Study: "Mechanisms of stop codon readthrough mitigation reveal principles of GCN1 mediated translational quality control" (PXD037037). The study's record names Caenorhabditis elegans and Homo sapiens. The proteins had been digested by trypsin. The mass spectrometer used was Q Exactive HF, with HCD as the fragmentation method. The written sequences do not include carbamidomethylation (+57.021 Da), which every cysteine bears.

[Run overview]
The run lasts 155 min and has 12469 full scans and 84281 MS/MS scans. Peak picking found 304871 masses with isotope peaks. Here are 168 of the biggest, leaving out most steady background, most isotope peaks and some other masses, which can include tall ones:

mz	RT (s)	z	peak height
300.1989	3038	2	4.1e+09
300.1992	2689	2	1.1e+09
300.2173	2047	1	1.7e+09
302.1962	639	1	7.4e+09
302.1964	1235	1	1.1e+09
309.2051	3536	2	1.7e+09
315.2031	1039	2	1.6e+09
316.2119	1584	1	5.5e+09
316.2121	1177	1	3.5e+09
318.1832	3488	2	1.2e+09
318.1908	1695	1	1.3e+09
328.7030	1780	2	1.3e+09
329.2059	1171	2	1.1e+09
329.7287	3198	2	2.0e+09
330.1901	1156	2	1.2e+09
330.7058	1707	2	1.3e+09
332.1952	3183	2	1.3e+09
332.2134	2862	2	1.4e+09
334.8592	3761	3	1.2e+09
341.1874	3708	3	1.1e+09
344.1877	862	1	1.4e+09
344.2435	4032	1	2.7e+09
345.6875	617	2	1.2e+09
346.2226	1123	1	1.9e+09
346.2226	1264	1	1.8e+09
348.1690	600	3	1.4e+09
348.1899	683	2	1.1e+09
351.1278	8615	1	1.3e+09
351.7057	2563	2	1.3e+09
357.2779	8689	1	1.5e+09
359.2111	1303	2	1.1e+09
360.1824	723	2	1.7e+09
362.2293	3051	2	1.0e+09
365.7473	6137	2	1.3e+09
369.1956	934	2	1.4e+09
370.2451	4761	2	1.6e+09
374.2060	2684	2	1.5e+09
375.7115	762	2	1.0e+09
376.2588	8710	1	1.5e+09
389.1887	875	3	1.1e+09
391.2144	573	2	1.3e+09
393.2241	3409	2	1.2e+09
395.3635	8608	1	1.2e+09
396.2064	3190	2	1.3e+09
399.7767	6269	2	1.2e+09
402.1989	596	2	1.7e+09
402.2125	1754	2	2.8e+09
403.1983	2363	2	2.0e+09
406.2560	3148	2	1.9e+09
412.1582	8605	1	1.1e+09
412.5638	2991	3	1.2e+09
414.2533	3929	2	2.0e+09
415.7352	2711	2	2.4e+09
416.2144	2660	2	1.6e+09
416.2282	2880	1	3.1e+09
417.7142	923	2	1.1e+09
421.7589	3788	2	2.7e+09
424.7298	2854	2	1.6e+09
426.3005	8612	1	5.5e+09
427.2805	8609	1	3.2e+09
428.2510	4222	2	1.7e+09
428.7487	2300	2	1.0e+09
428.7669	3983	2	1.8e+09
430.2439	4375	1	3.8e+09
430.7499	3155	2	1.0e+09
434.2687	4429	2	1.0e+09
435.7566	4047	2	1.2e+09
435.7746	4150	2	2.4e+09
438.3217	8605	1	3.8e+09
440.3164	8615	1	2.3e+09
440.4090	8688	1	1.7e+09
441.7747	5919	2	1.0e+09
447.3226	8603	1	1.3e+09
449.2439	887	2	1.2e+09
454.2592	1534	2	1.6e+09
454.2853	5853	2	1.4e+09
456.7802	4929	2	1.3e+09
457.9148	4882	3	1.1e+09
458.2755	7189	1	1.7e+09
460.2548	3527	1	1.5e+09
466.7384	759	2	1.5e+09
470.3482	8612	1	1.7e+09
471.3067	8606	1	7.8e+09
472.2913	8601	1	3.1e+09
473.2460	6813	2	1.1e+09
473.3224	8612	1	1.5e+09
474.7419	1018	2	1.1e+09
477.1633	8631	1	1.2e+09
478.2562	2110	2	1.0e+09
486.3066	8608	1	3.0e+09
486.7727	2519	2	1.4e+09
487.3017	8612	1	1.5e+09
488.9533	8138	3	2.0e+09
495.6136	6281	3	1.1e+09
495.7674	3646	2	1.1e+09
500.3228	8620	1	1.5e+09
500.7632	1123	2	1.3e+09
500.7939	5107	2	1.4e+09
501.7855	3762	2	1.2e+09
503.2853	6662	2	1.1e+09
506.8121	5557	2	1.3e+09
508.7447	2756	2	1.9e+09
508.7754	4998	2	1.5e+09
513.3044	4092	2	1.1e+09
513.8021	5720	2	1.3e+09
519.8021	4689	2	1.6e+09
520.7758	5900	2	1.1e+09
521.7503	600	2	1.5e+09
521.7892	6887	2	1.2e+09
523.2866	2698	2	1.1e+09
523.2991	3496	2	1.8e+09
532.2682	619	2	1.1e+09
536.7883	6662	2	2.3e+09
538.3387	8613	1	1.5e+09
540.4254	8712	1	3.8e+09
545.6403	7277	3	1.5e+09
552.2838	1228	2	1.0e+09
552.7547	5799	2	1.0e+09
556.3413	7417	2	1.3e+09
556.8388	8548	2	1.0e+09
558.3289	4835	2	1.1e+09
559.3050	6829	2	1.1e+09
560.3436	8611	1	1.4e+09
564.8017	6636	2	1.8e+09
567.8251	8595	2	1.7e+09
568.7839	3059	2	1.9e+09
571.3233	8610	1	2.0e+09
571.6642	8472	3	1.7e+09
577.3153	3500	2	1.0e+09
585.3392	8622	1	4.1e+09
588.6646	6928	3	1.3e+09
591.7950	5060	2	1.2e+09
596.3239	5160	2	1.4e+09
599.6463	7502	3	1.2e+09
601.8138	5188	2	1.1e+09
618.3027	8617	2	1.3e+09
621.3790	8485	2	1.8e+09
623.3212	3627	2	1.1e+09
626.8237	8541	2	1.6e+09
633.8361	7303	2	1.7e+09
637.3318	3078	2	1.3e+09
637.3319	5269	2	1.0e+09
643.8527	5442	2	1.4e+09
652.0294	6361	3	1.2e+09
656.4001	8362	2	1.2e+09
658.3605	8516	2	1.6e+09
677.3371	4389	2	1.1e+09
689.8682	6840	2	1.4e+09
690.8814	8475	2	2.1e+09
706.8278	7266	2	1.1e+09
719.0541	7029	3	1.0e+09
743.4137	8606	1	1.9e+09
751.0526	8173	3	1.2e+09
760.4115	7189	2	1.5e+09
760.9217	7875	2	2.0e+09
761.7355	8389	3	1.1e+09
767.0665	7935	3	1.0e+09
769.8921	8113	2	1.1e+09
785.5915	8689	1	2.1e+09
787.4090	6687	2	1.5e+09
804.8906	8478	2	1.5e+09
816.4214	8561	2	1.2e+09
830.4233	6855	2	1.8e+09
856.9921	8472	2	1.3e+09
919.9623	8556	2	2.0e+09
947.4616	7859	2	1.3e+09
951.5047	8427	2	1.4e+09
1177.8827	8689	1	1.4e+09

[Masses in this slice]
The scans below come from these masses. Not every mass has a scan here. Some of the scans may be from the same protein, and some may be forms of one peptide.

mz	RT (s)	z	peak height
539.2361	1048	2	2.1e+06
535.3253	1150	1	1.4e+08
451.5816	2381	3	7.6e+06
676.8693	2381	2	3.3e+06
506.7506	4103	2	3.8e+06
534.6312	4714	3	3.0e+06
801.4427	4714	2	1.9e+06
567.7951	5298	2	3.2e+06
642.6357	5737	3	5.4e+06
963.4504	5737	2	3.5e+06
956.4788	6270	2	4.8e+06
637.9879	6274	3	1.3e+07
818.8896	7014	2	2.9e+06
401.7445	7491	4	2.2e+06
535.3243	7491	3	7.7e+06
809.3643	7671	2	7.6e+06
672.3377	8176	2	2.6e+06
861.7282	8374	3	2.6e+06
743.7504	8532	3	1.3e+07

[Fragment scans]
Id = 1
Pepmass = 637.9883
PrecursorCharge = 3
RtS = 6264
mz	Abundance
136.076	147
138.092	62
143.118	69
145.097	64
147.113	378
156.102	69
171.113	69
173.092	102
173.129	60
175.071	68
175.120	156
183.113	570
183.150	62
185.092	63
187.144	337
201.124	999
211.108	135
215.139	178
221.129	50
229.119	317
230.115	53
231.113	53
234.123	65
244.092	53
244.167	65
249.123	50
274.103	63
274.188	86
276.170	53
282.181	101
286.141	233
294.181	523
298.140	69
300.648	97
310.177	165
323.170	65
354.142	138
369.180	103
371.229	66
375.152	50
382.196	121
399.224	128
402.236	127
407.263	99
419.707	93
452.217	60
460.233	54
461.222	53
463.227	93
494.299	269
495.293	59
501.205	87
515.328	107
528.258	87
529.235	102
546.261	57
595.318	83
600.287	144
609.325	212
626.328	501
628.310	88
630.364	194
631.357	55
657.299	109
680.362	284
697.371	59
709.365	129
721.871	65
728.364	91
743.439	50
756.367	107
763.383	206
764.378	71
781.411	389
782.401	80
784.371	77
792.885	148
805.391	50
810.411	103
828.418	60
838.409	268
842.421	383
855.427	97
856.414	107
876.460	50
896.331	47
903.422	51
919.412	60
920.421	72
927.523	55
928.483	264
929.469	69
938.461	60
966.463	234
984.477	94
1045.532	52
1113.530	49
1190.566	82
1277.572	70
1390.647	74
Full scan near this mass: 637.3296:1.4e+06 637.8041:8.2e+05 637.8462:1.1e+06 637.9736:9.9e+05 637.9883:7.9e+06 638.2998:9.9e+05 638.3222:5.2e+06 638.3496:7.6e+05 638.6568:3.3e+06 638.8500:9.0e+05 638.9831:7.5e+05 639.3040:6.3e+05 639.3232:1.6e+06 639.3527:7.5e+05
Candidate: EVVERNEQFTADSLFK (prob. 99%)
Marked peaks:
145.097 → int TA-CO
147.113 → y1
173.092 → int TA
201.124 → a2
211.108 → b2-H2O
221.129 → int FT-CO
229.119 → b2
231.113 → int FT-H2O
244.092 → int NE
249.123 → int FT
274.103 → int ADS
276.170 → y2-H2O
294.181 → y2
310.177 → b3-H2O
375.152 → int TADS
407.263 → y3
419.707 → b7-H2O(2+)
494.299 → y4
529.235 → int ERNE
595.318 → b5-H2O
609.325 → y5
680.362 → y6
709.365 → b6-H2O
728.364 → y12(2+)
764.378 → y7-NH3
781.411 → y7
784.371 → y13-NH3(2+)
792.885 → y13(2+)
828.418 → a7
838.409 → b7-H2O
842.421 → y14(2+)
856.414 → b7
928.483 → y8
966.463 → b8-H2O
984.477 → b8
1113.530 → b9-H2O

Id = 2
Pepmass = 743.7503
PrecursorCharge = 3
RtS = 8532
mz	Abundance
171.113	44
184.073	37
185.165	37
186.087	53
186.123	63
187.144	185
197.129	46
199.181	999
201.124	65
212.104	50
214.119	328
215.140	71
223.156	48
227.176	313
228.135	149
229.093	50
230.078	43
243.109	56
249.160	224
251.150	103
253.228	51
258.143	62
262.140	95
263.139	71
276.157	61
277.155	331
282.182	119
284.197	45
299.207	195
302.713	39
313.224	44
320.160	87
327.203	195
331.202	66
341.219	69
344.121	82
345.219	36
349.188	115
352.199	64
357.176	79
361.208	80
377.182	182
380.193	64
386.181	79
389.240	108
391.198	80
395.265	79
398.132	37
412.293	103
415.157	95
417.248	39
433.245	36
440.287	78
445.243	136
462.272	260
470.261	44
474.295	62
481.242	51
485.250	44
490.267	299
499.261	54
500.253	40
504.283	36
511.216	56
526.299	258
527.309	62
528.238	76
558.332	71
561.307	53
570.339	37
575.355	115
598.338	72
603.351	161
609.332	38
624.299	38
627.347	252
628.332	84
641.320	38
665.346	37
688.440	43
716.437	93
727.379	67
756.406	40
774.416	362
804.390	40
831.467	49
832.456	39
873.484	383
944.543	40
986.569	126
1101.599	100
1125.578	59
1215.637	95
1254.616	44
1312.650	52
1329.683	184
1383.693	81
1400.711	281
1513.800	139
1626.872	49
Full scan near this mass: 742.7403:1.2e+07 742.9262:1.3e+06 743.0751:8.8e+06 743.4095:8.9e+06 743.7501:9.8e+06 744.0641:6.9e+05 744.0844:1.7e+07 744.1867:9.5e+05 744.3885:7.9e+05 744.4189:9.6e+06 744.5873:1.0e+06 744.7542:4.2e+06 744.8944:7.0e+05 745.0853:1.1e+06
Candidate: LLGGVYLIANNDIVFTHLEK (prob. 99%)
Marked peaks:
171.113 → int LG
186.087 → int AN
199.181 → a2
214.119 → int GGV
223.156 → int HL-CO
227.176 → b2
228.135 → int LGG
229.093 → int NN
230.078 → int ND
249.160 → int YL-CO
251.150 → int HL
258.143 → y2-H2O
263.139 → int VY
276.157 → y2
277.155 → int YL
284.197 → b3
313.224 → a4
320.160 → int GVY
327.203 → int LGGV
341.219 → b4
344.121 → int NND
352.199 → int THL
377.182 → int GGVY
380.193 → int HLE
386.181 → int FTH
389.240 → y3
412.293 → a5
415.157 → int ANND
433.245 → int GVYL
440.287 → b5
481.242 → int THLE
485.250 → int VFTH
526.299 → y4
575.355 → a6
603.351 → b6
609.332 → y5-H2O
627.347 → y5
665.346 → y11(2+)
688.440 → a7
716.437 → b7
756.406 → y6-H2O
774.416 → y6
873.484 → y7
986.569 → y8
1101.599 → y9
1215.637 → y10
1312.650 → y11-NH3
1329.683 → y11
1383.693 → y12-NH3
1400.711 → y12
1513.800 → y13

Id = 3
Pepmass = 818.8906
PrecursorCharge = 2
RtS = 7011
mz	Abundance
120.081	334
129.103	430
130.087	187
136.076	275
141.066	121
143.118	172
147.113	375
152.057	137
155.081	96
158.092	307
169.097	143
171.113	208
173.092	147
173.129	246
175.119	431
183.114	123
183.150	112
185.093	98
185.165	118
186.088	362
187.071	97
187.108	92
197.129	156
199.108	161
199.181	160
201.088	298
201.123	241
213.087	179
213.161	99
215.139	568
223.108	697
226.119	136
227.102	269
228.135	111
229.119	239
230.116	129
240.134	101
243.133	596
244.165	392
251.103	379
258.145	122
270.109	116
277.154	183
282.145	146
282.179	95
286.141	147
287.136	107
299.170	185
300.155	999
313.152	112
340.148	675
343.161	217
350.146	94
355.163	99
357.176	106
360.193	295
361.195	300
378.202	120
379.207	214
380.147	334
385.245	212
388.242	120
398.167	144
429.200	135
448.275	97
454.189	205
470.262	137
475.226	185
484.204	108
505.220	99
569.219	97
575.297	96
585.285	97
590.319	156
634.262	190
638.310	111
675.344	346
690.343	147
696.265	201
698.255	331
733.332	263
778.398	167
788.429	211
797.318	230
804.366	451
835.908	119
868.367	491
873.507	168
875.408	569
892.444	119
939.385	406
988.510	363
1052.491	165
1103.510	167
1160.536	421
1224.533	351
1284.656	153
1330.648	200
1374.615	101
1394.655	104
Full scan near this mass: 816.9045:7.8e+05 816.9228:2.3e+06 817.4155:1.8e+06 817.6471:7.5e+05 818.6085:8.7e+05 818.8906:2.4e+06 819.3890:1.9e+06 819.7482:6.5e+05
Candidate: IEGLGDLAAVEM(+15.99)CSR (prob. 99%)
Marked peaks:
158.092 → y1-NH3
175.119 → y1
215.139 → a2
228.135 → int GLG
243.133 → b2
282.145 → b3-H2O
286.141 → int LGD
300.155 → b3
343.161 → int GLGD
357.176 → int EGLG
470.262 → b5
505.220 → y4-CH4SO
569.219 → y4
585.285 → b6
634.262 → y5-CH4SO
698.255 → y5
733.332 → y6-CH4SO
797.318 → y6
804.366 → y7-CH4SO
868.367 → y7
875.408 → y8-CH4SO
939.385 → y8
1052.491 → y9
1103.510 → y10-CH4SO
1160.536 → y11-CH4SO
1224.533 → y11
1330.648 → y13-CH4SO
1394.655 → y13

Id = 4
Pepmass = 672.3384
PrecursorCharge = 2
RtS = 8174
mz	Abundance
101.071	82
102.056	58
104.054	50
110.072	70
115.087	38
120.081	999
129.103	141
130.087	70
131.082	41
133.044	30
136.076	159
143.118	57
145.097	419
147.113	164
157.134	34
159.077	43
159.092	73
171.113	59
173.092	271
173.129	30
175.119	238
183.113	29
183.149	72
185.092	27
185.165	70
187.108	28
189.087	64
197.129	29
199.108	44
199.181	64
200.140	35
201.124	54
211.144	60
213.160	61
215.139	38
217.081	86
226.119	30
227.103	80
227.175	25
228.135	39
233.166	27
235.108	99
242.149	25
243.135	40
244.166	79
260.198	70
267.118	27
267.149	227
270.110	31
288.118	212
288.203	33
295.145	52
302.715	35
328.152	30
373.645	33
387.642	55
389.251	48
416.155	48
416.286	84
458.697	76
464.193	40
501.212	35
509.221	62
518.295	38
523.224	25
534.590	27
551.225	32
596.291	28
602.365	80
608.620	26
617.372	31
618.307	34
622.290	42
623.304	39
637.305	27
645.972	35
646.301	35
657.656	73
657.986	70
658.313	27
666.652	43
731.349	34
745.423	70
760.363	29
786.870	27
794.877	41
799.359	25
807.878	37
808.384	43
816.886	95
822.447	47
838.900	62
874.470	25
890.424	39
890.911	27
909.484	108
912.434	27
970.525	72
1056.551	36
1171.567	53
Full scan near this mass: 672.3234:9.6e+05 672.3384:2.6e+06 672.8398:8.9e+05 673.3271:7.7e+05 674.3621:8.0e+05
Candidate: TADFSGYWGVLK (prob. 99%)
Marked peaks:
120.081 → imm. F
129.103 → y1-H2O
130.087 → y1-NH3
136.076 → imm. Y
145.097 → a2
147.113 → y1
159.092 → imm. W
173.092 → b2
185.165 → int VL-CO
213.160 → int VL
235.108 → int FS
260.198 → y2
270.110 → b3-H2O
288.118 → b3
416.286 → y4
464.193 → int GYWG
602.365 → y5
822.447 → y7
909.484 → y8
1056.551 → y9
1171.567 → y10

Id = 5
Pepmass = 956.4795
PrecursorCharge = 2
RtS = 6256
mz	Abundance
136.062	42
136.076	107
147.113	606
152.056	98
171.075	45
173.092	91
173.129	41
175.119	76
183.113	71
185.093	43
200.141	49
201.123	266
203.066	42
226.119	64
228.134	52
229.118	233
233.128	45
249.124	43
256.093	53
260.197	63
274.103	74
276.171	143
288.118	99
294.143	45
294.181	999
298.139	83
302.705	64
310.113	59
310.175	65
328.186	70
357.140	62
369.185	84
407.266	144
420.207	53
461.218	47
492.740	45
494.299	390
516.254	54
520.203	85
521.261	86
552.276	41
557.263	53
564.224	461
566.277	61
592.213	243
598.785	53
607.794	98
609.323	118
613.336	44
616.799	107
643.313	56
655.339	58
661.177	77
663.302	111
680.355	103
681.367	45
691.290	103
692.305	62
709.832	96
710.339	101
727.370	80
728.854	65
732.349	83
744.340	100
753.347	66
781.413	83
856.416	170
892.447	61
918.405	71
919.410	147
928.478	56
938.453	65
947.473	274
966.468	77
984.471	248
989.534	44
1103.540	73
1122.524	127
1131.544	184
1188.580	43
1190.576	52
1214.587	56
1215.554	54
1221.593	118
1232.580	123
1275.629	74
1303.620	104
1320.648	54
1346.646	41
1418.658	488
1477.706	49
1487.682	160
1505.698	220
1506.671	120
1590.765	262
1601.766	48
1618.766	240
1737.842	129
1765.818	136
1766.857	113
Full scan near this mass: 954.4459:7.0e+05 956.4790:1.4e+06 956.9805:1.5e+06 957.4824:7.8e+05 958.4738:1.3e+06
Same neutral mass as scan 1, at another charge and at about the same time. The peaks in common include that scan's y1, y2, y3, y4, y5, y6, y7 and y8.
Candidate: EVVERNEQFTADSLFK (prob. 99%)
Marked peaks:
147.113 → y1
173.092 → int TA
201.123 → a2
203.066 → int DS
229.118 → b2
249.124 → int FT
256.093 → int ADS-H2O
274.103 → int ADS
276.171 → y2-H2O
288.118 → int TAD
294.181 → y2
310.175 → b3-H2O
328.186 → b3
407.266 → y3
492.740 → b8(2+)
494.299 → y4
557.263 → b9-H2O(2+)
566.277 → b9(2+)
607.794 → b10-H2O(2+)
609.323 → y5
613.336 → b5
616.799 → b10(2+)
643.313 → b11-H2O(2+)
680.355 → y6
709.832 → b12(2+)
710.339 → b6-NH3
727.370 → b6
744.340 → b13-H2O(2+)
753.347 → b13(2+)
781.413 → y7
856.416 → b7
928.478 → y8
947.473 → prec-H2O(2+)
966.468 → b8-H2O
984.471 → b8
1103.540 → a9
1131.544 → b9
1214.587 → b10-H2O
1215.554 → b10-NH3
1232.580 → b10
1275.629 → a11
1303.620 → b11
1418.658 → b12
1487.682 → b13-H2O
1505.698 → b13
1618.766 → b14
1737.842 → a15
1765.818 → b15

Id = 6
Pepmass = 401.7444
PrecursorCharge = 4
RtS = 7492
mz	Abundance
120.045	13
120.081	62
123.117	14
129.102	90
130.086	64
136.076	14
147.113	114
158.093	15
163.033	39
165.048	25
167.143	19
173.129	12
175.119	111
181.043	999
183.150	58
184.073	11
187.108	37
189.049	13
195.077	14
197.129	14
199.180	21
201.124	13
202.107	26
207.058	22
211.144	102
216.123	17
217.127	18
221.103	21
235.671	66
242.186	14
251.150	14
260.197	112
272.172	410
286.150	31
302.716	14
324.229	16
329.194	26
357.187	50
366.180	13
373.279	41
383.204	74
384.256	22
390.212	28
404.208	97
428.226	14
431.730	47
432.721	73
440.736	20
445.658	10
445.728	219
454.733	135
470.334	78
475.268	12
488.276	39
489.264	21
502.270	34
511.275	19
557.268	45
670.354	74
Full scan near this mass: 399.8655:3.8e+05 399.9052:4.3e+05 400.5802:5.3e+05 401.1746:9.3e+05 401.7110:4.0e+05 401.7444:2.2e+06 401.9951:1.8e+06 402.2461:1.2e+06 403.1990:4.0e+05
Candidate: REAAELHTLLPLLK (prob. 99%)
Marked peaks:
129.102 → y1-H2O
130.086 → y1-NH3
147.113 → y1
235.671 → y4(2+)
242.186 → y2-H2O
260.197 → y2
286.150 → b2
324.229 → int LLP
329.194 → a3
357.187 → b3
373.279 → y3
404.208 → b7(2+)
428.226 → b4
445.728 → b8-H2O(2+)
454.733 → b8(2+)
470.334 → y4
502.270 → b9-H2O(2+)
511.275 → b9(2+)
557.268 → b5
670.354 → b6

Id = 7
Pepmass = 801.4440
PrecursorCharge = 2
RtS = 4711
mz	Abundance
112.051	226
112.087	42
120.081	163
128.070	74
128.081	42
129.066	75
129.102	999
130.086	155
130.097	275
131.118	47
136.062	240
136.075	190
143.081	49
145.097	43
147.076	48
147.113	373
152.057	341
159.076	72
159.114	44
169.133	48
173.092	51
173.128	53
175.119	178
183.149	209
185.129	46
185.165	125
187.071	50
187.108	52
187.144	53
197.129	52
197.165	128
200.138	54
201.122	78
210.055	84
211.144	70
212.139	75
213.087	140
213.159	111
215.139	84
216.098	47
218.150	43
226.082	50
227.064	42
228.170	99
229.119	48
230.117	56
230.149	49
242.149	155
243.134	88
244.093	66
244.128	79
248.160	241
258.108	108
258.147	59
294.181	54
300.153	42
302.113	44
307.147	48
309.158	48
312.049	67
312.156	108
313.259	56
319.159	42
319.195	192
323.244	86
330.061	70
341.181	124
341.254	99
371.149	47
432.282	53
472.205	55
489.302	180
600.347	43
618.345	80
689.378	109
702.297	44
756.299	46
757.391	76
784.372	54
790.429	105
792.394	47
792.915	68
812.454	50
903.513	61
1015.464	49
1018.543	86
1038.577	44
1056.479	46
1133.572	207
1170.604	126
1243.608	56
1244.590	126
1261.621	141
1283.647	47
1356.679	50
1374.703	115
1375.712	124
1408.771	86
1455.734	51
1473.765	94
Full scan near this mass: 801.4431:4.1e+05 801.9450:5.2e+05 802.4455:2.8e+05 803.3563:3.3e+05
Candidate: KVIQDDLTAEGLATK (prob. 99%)
Marked peaks:
129.102 → y1-H2O
130.086 → y1-NH3
147.113 → y1
211.144 → b2-NH3
228.170 → b2
230.149 → y2-H2O
242.149 → int GLA
248.160 → y2
258.108 → int AEG
300.153 → int EGL
313.259 → a3
319.195 → y3
323.244 → b3-H2O
341.254 → b3
432.282 → y4
472.205 → int IQDD
489.302 → y5
618.345 → y6
689.378 → y7
790.429 → y8
792.915 → prec-NH3(2+)
812.454 → b7
903.513 → y9
1018.543 → y10
1133.572 → y11
1170.604 → b11
1243.608 → y12-H2O
1244.590 → y12-NH3
1261.621 → y12
1356.679 → y13-H2O
1374.703 → y13
1375.712 → y13 iso1
1473.765 → y14

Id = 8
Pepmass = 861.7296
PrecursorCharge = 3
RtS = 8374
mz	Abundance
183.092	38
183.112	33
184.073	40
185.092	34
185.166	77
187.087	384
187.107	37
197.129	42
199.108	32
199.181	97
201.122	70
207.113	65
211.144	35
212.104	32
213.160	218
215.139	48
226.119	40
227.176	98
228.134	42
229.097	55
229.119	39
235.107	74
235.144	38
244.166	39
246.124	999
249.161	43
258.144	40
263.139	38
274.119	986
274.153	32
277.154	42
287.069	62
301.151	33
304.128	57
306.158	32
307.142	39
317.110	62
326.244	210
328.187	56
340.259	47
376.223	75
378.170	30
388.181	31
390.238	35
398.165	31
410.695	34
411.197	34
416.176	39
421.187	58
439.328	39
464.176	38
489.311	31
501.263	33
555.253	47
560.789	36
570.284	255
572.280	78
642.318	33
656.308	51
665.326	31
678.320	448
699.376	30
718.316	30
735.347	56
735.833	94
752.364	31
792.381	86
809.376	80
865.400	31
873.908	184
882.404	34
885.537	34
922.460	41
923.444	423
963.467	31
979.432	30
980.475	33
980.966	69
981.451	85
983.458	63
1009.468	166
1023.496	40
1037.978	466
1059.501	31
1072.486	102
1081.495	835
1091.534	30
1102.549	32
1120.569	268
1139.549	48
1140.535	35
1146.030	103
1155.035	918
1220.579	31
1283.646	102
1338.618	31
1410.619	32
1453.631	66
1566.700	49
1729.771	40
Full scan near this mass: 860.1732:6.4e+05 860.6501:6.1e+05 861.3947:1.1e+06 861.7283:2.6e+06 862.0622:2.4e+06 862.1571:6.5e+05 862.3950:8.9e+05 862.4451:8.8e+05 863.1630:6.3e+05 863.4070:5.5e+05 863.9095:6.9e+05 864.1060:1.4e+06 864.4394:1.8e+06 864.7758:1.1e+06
Candidate: SWFSGGDVYLDTDRTFYGPNER picked at isotope +1 (prob. 99%)
Marked peaks:
201.122 → int LD-CO
207.113 → int FS-CO
212.104 → int PN
229.119 → int LD
235.107 → int FS
235.144 → int VY-CO
246.124 → a2
249.161 → int YL-CO
263.139 → int VY
274.119 → b2
277.154 → int YL
317.110 → int SGGD
376.223 → int VYL
378.170 → int DVY
398.165 → int GPNE
421.187 → b3
555.253 → y5-NH3
570.284 → y9(2+)
572.280 → y5
678.320 → y11(2+)
718.316 → y6-NH3
735.347 → y6
735.833 → y12(2+)
792.381 → y13(2+)
873.908 → y14(2+)
882.404 → y7
923.444 → y15(2+)
980.966 → y16(2+)
983.458 → y8
1009.468 → y17(2+)
1037.978 → y18(2+)
1072.486 → y19-H2O(2+)
1081.495 → y19(2+)
1146.030 → y20-H2O(2+)
1155.035 → y20(2+)
1338.618 → y11-NH3
1453.631 → y12-NH3
1729.771 → y14-NH3

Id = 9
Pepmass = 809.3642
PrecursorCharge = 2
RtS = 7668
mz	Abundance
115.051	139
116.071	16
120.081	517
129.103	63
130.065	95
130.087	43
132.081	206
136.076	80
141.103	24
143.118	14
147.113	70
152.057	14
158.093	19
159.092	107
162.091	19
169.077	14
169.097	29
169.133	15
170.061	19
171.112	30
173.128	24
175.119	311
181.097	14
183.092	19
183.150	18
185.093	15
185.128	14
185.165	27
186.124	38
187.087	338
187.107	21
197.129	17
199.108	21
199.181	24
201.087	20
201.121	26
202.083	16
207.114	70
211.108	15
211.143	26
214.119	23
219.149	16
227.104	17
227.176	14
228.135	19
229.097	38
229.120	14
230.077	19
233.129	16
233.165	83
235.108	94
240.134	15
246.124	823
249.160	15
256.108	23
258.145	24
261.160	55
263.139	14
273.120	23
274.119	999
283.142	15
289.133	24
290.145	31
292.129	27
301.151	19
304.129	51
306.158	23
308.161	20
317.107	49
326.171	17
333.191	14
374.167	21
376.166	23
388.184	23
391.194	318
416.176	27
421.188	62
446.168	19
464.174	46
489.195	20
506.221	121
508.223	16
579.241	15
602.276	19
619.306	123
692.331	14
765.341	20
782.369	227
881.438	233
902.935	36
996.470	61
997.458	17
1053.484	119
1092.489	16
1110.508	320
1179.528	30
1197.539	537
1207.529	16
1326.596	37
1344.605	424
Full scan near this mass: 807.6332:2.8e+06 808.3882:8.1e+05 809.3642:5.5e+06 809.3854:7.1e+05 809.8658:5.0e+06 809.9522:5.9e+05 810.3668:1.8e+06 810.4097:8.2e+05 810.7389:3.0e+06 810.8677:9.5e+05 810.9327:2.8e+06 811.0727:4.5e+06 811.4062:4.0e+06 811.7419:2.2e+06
Candidate: SWFSGGDVYLDTDR (prob. 99%)
Marked peaks:
115.051 → int GG
120.081 → imm. F
136.076 → imm. Y
158.093 → y1-NH3
159.092 → imm. W
175.119 → y1
202.083 → int SGG
207.114 → int FS-CO
229.120 → int LD
230.077 → int GGD
235.108 → int FS
246.124 → a2
256.108 → b2-H2O
263.139 → int VY
273.120 → y2-NH3
274.119 → b2
290.145 → y2
292.129 → int FSG
317.107 → int SGGD
374.167 → y3-NH3
391.194 → y3
421.188 → b3
489.195 → y4-NH3
506.221 → y4
508.223 → b4
602.276 → y5-NH3
619.306 → y5
765.341 → y6-NH3
782.369 → y6
881.438 → y7
996.470 → y8
1053.484 → y9
1092.489 → y10-H2O
1110.508 → y10
1179.528 → y11-H2O
1197.539 → y11
1326.596 → y12-H2O
1344.605 → y12

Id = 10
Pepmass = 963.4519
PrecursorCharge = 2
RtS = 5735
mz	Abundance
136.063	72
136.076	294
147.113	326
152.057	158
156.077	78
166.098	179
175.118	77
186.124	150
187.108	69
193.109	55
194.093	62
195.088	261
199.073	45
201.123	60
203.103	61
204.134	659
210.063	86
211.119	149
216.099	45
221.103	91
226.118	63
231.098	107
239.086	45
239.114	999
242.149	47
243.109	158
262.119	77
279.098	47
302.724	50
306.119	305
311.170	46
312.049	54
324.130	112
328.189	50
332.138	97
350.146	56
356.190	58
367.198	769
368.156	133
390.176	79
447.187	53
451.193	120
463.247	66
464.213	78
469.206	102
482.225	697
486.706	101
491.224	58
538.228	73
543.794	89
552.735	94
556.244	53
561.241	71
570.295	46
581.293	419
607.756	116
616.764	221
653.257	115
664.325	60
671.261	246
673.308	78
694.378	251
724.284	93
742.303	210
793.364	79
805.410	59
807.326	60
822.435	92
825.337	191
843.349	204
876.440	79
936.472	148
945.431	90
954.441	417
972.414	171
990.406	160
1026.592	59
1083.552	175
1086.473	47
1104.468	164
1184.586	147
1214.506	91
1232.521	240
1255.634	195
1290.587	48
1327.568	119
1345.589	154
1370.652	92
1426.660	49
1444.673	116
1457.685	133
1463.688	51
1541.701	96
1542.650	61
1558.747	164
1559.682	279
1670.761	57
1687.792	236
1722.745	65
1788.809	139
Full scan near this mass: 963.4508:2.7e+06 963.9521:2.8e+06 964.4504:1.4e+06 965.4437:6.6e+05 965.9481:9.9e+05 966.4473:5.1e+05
Candidate: HTETSDATFNQLVDYGK (prob. 99%)
Marked peaks:
136.076 → imm. Y
147.113 → y1
186.124 → y2-H2O
187.108 → y2-NH3
203.103 → int TE-CO
204.134 → y2
211.119 → a2
221.103 → b2-H2O
231.098 → int TE
239.114 → b2
242.149 → int QL
243.109 → int NQ
262.119 → int FN
279.098 → int DY
328.189 → int LVD
350.146 → b3-H2O
367.198 → y3
368.156 → b3
390.176 → int FNQ
451.193 → b4-H2O
464.213 → y4-H2O
469.206 → b4
482.225 → y4
486.706 → b9-H2O(2+)
491.224 → int TFNQ
538.228 → b5-H2O
552.735 → b10(2+)
556.244 → b5
581.293 → y5
607.756 → b11-H2O(2+)
616.764 → b11(2+)
653.257 → b6-H2O
671.261 → b6
673.308 → b12(2+)
694.378 → y6
724.284 → b7-H2O
742.303 → b7
805.410 → y7-NH3
822.435 → y7
825.337 → b8-H2O
843.349 → b8
936.472 → y8
954.441 → prec-H2O(2+)
972.414 → b9-H2O
990.406 → b9
1083.552 → y9
1104.468 → b10
1184.586 → y10
1214.506 → b11-H2O
1232.521 → b11
1255.634 → y11
1327.568 → b12-H2O
1345.589 → b12
1370.652 → y12
1426.660 → b13-H2O
1444.673 → b13
1457.685 → y13
1541.701 → b14-H2O
1542.650 → b14-NH3
1558.747 → y14
1559.682 → b14
1670.761 → y15-NH3
1687.792 → y15
1722.745 → b15
1788.809 → y16

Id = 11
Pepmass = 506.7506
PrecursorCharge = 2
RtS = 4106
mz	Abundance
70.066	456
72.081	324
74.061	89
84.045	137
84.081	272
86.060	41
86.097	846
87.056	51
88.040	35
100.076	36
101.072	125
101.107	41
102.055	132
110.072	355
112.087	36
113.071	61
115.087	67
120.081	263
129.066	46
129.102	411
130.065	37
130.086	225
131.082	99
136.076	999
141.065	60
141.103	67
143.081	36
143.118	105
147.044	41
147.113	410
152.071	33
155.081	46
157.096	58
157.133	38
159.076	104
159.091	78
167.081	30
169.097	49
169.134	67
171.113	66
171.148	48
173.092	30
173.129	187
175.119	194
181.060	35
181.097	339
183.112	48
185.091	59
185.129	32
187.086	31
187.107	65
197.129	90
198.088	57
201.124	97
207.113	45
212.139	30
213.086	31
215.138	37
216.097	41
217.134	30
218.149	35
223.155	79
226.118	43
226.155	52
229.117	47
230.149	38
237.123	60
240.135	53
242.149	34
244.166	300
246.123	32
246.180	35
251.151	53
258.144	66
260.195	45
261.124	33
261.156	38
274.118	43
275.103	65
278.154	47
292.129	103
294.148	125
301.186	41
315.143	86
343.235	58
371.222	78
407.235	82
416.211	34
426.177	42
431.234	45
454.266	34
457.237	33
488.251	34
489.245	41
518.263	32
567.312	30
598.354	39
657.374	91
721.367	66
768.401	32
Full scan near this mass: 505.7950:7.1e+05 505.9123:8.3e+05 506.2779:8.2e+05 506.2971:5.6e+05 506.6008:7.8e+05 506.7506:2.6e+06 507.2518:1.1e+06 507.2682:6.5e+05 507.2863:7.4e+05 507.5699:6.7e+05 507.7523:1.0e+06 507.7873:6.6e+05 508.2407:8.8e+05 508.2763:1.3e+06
Candidate: YQWQIM(+15.99)K (prob. 90%)
Marked peaks:
84.045 → imm. Q-NH3
84.081 → imm. K-NH3
86.097 → imm. L/I
101.072 → imm. Q
101.107 → imm. K
129.102 → y1-H2O
130.086 → y1-NH3
136.076 → imm. Y
147.113 → y1
159.091 → imm. W
230.149 → y2-CH4SO
274.118 → b2-H2O
275.103 → b2-NH3
292.129 → b2
294.148 → y2
343.235 → y3-CH4SO
407.235 → y3
518.263 → y4-NH3
657.374 → y5-CH4SO
721.367 → y5

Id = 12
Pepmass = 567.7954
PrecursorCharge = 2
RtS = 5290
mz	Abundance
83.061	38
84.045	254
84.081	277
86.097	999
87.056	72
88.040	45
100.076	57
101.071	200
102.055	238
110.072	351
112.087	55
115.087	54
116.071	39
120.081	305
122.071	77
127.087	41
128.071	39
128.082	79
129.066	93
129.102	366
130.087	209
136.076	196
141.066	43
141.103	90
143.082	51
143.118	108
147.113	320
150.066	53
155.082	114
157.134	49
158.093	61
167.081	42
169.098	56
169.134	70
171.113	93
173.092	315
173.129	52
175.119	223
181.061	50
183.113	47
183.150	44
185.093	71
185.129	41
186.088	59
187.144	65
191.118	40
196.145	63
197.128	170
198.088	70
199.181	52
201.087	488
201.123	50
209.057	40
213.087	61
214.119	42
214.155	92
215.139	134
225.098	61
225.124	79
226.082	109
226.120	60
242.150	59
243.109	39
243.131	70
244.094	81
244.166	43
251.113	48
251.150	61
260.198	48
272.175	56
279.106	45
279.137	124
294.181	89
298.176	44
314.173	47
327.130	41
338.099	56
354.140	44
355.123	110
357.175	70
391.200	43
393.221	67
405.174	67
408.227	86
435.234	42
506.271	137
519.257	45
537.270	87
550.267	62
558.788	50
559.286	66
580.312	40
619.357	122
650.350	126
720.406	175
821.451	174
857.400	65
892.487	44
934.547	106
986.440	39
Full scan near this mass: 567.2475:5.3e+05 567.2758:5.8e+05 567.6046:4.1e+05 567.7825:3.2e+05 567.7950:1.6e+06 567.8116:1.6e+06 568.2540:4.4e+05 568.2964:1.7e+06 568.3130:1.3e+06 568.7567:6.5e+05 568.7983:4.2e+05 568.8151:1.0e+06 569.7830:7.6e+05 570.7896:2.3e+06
Candidate: QNELLENFK (prob. 99%)
Marked peaks:
84.045 → imm. E-H2O
84.081 → imm. K-NH3
86.097 → imm. L/I
87.056 → imm. N
101.071 → a1
102.055 → imm. E
120.081 → imm. F
129.102 → y1-H2O
130.087 → y1-NH3
147.113 → y1
225.098 → b2-H2O
226.082 → b2-NH3
243.109 → b2
294.181 → y2
354.140 → b3-H2O
355.123 → b3-NH3
357.175 → int NEL
391.200 → y3-NH3
408.227 → y3
519.257 → y4-H2O
537.270 → y4
558.788 → prec-H2O(2+)
559.286 → prec-NH3(2+)
580.312 → b5-H2O
650.350 → y5
892.487 → y7

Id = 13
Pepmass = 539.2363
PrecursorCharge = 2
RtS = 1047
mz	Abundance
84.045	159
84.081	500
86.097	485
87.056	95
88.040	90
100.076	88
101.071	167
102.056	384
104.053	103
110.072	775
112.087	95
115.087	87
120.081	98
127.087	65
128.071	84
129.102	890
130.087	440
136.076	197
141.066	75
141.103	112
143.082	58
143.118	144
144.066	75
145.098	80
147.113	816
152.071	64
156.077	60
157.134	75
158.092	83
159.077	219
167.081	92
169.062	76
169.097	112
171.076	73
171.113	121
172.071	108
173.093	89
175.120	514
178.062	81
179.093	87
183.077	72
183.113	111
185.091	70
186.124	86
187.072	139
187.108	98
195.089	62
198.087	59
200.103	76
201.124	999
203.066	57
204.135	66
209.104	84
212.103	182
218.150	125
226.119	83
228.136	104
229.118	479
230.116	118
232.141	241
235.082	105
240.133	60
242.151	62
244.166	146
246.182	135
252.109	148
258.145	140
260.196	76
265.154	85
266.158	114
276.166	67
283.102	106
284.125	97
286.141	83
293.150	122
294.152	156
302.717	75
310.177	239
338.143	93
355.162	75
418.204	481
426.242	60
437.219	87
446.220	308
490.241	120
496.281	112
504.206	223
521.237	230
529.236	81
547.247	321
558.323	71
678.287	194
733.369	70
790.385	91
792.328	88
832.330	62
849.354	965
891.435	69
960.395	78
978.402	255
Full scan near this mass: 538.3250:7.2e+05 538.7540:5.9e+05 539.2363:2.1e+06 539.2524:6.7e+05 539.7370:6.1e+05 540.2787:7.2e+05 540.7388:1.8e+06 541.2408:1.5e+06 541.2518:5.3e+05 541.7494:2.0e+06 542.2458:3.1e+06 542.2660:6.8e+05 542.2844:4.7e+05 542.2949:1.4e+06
Candidate: VEGNMEGEGR (prob. 99%)
Marked peaks:
84.045 → imm. E-H2O
87.056 → imm. N
102.056 → imm. E
104.053 → imm. M
112.087 → imm. R-NH3
158.092 → y1-NH3
175.120 → y1
201.124 → a2
229.118 → b2
232.141 → y2
258.145 → a3
286.141 → b3
418.204 → y4
529.236 → y5-H2O
547.247 → y5
678.287 → y6
792.328 → y7
832.330 → y8-NH3
849.354 → y8
960.395 → y9-H2O
978.402 → y9

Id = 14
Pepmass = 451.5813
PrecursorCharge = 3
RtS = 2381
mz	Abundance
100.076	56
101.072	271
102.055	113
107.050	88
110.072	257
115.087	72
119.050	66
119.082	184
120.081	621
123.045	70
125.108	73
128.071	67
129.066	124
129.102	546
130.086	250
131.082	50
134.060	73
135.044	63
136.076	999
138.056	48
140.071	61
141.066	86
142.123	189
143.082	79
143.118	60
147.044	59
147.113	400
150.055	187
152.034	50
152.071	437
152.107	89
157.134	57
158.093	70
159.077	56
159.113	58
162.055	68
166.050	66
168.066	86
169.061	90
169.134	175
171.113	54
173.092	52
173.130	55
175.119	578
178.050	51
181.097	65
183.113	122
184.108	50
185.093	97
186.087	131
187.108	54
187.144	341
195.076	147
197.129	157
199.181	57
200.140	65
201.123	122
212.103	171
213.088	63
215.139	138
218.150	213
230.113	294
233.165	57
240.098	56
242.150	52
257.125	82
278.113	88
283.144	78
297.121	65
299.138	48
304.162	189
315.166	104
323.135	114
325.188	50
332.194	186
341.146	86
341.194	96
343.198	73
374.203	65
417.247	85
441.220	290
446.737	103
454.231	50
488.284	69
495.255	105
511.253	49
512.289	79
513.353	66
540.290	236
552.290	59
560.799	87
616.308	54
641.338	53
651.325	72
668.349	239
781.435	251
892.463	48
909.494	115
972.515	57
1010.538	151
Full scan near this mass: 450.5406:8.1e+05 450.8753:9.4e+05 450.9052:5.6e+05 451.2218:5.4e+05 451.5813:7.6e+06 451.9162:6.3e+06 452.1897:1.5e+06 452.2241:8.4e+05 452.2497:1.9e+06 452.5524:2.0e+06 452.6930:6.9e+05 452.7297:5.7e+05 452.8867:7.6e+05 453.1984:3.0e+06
Candidate: LTQTQLQVHER (prob. 99%)
Marked peaks:
101.072 → imm. Q
102.055 → imm. E
110.072 → imm. H
158.093 → y1-NH3
175.119 → y1
187.144 → a2
197.129 → b2-H2O
215.139 → b2
304.162 → y2
325.188 → b3-H2O
343.198 → b3
441.220 → y3
446.737 → y7-NH3(2+)
540.290 → y4
560.799 → y9-H2O(2+)
651.325 → y5-NH3
668.349 → y5
781.435 → y6
892.463 → y7-NH3
909.494 → y7
1010.538 → y8

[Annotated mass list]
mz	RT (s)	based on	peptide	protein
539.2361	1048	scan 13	VEGNMEGEGR	Peroxiredoxin-like 2A (Q22020)
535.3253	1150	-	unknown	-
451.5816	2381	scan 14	LTQTQLQVHER	eif-3.F
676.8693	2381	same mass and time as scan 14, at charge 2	LTQTQLQVHER	eif-3.F
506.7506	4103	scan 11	YQWQIM(+15.99)K	lars-1
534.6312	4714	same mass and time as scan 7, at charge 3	KVIQDDLTAEGLATK	lars-1
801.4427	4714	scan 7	KVIQDDLTAEGLATK	lars-1
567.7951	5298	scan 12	QNELLENFK	Cation efflux protein cytoplasmic domain-containing protein (Q5ZR77)
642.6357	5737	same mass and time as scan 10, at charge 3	HTETSDATFNQLVDYGK	B0272.3
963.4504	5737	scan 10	HTETSDATFNQLVDYGK	B0272.3
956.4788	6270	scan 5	EVVERNEQFTADSLFK	Peroxiredoxin-like 2A (Q22020)
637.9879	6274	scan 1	EVVERNEQFTADSLFK	Peroxiredoxin-like 2A (Q22020)
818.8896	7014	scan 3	IEGLGDLAAVEM(+15.99)CSR	lars-1
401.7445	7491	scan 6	REAAELHTLLPLLK	Peroxiredoxin-like 2A (Q22020)
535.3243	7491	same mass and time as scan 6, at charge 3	REAAELHTLLPLLK	Peroxiredoxin-like 2A (Q22020)
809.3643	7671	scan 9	SWFSGGDVYLDTDR	Peroxiredoxin-like 2A (Q22020)
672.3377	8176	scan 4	TADFSGYWGVLK	lem-2
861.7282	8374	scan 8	SWFSGGDVYLDTDRTFYGPNER picked at isotope +1	Peroxiredoxin-like 2A (Q22020)
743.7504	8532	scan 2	LLGGVYLIANNDIVFTHLEK	Peroxiredoxin-like 2A (Q22020)

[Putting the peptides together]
- Scans 1, 2, 5, 6, 8, 9 and 13: 6 peptides of Peroxiredoxin-like 2A (CELE_R53.5, Q22020). These scans cover residues 53-68, 87-100, 121-142 and 167-196 of its 219 residues.
- Scans 3, 7 and 11: 3 peptides of Leucine--tRNA ligase (lars-1, Q09996). These scans cover residues 153-159, 435-449 and 493-507 of its 1186 residues.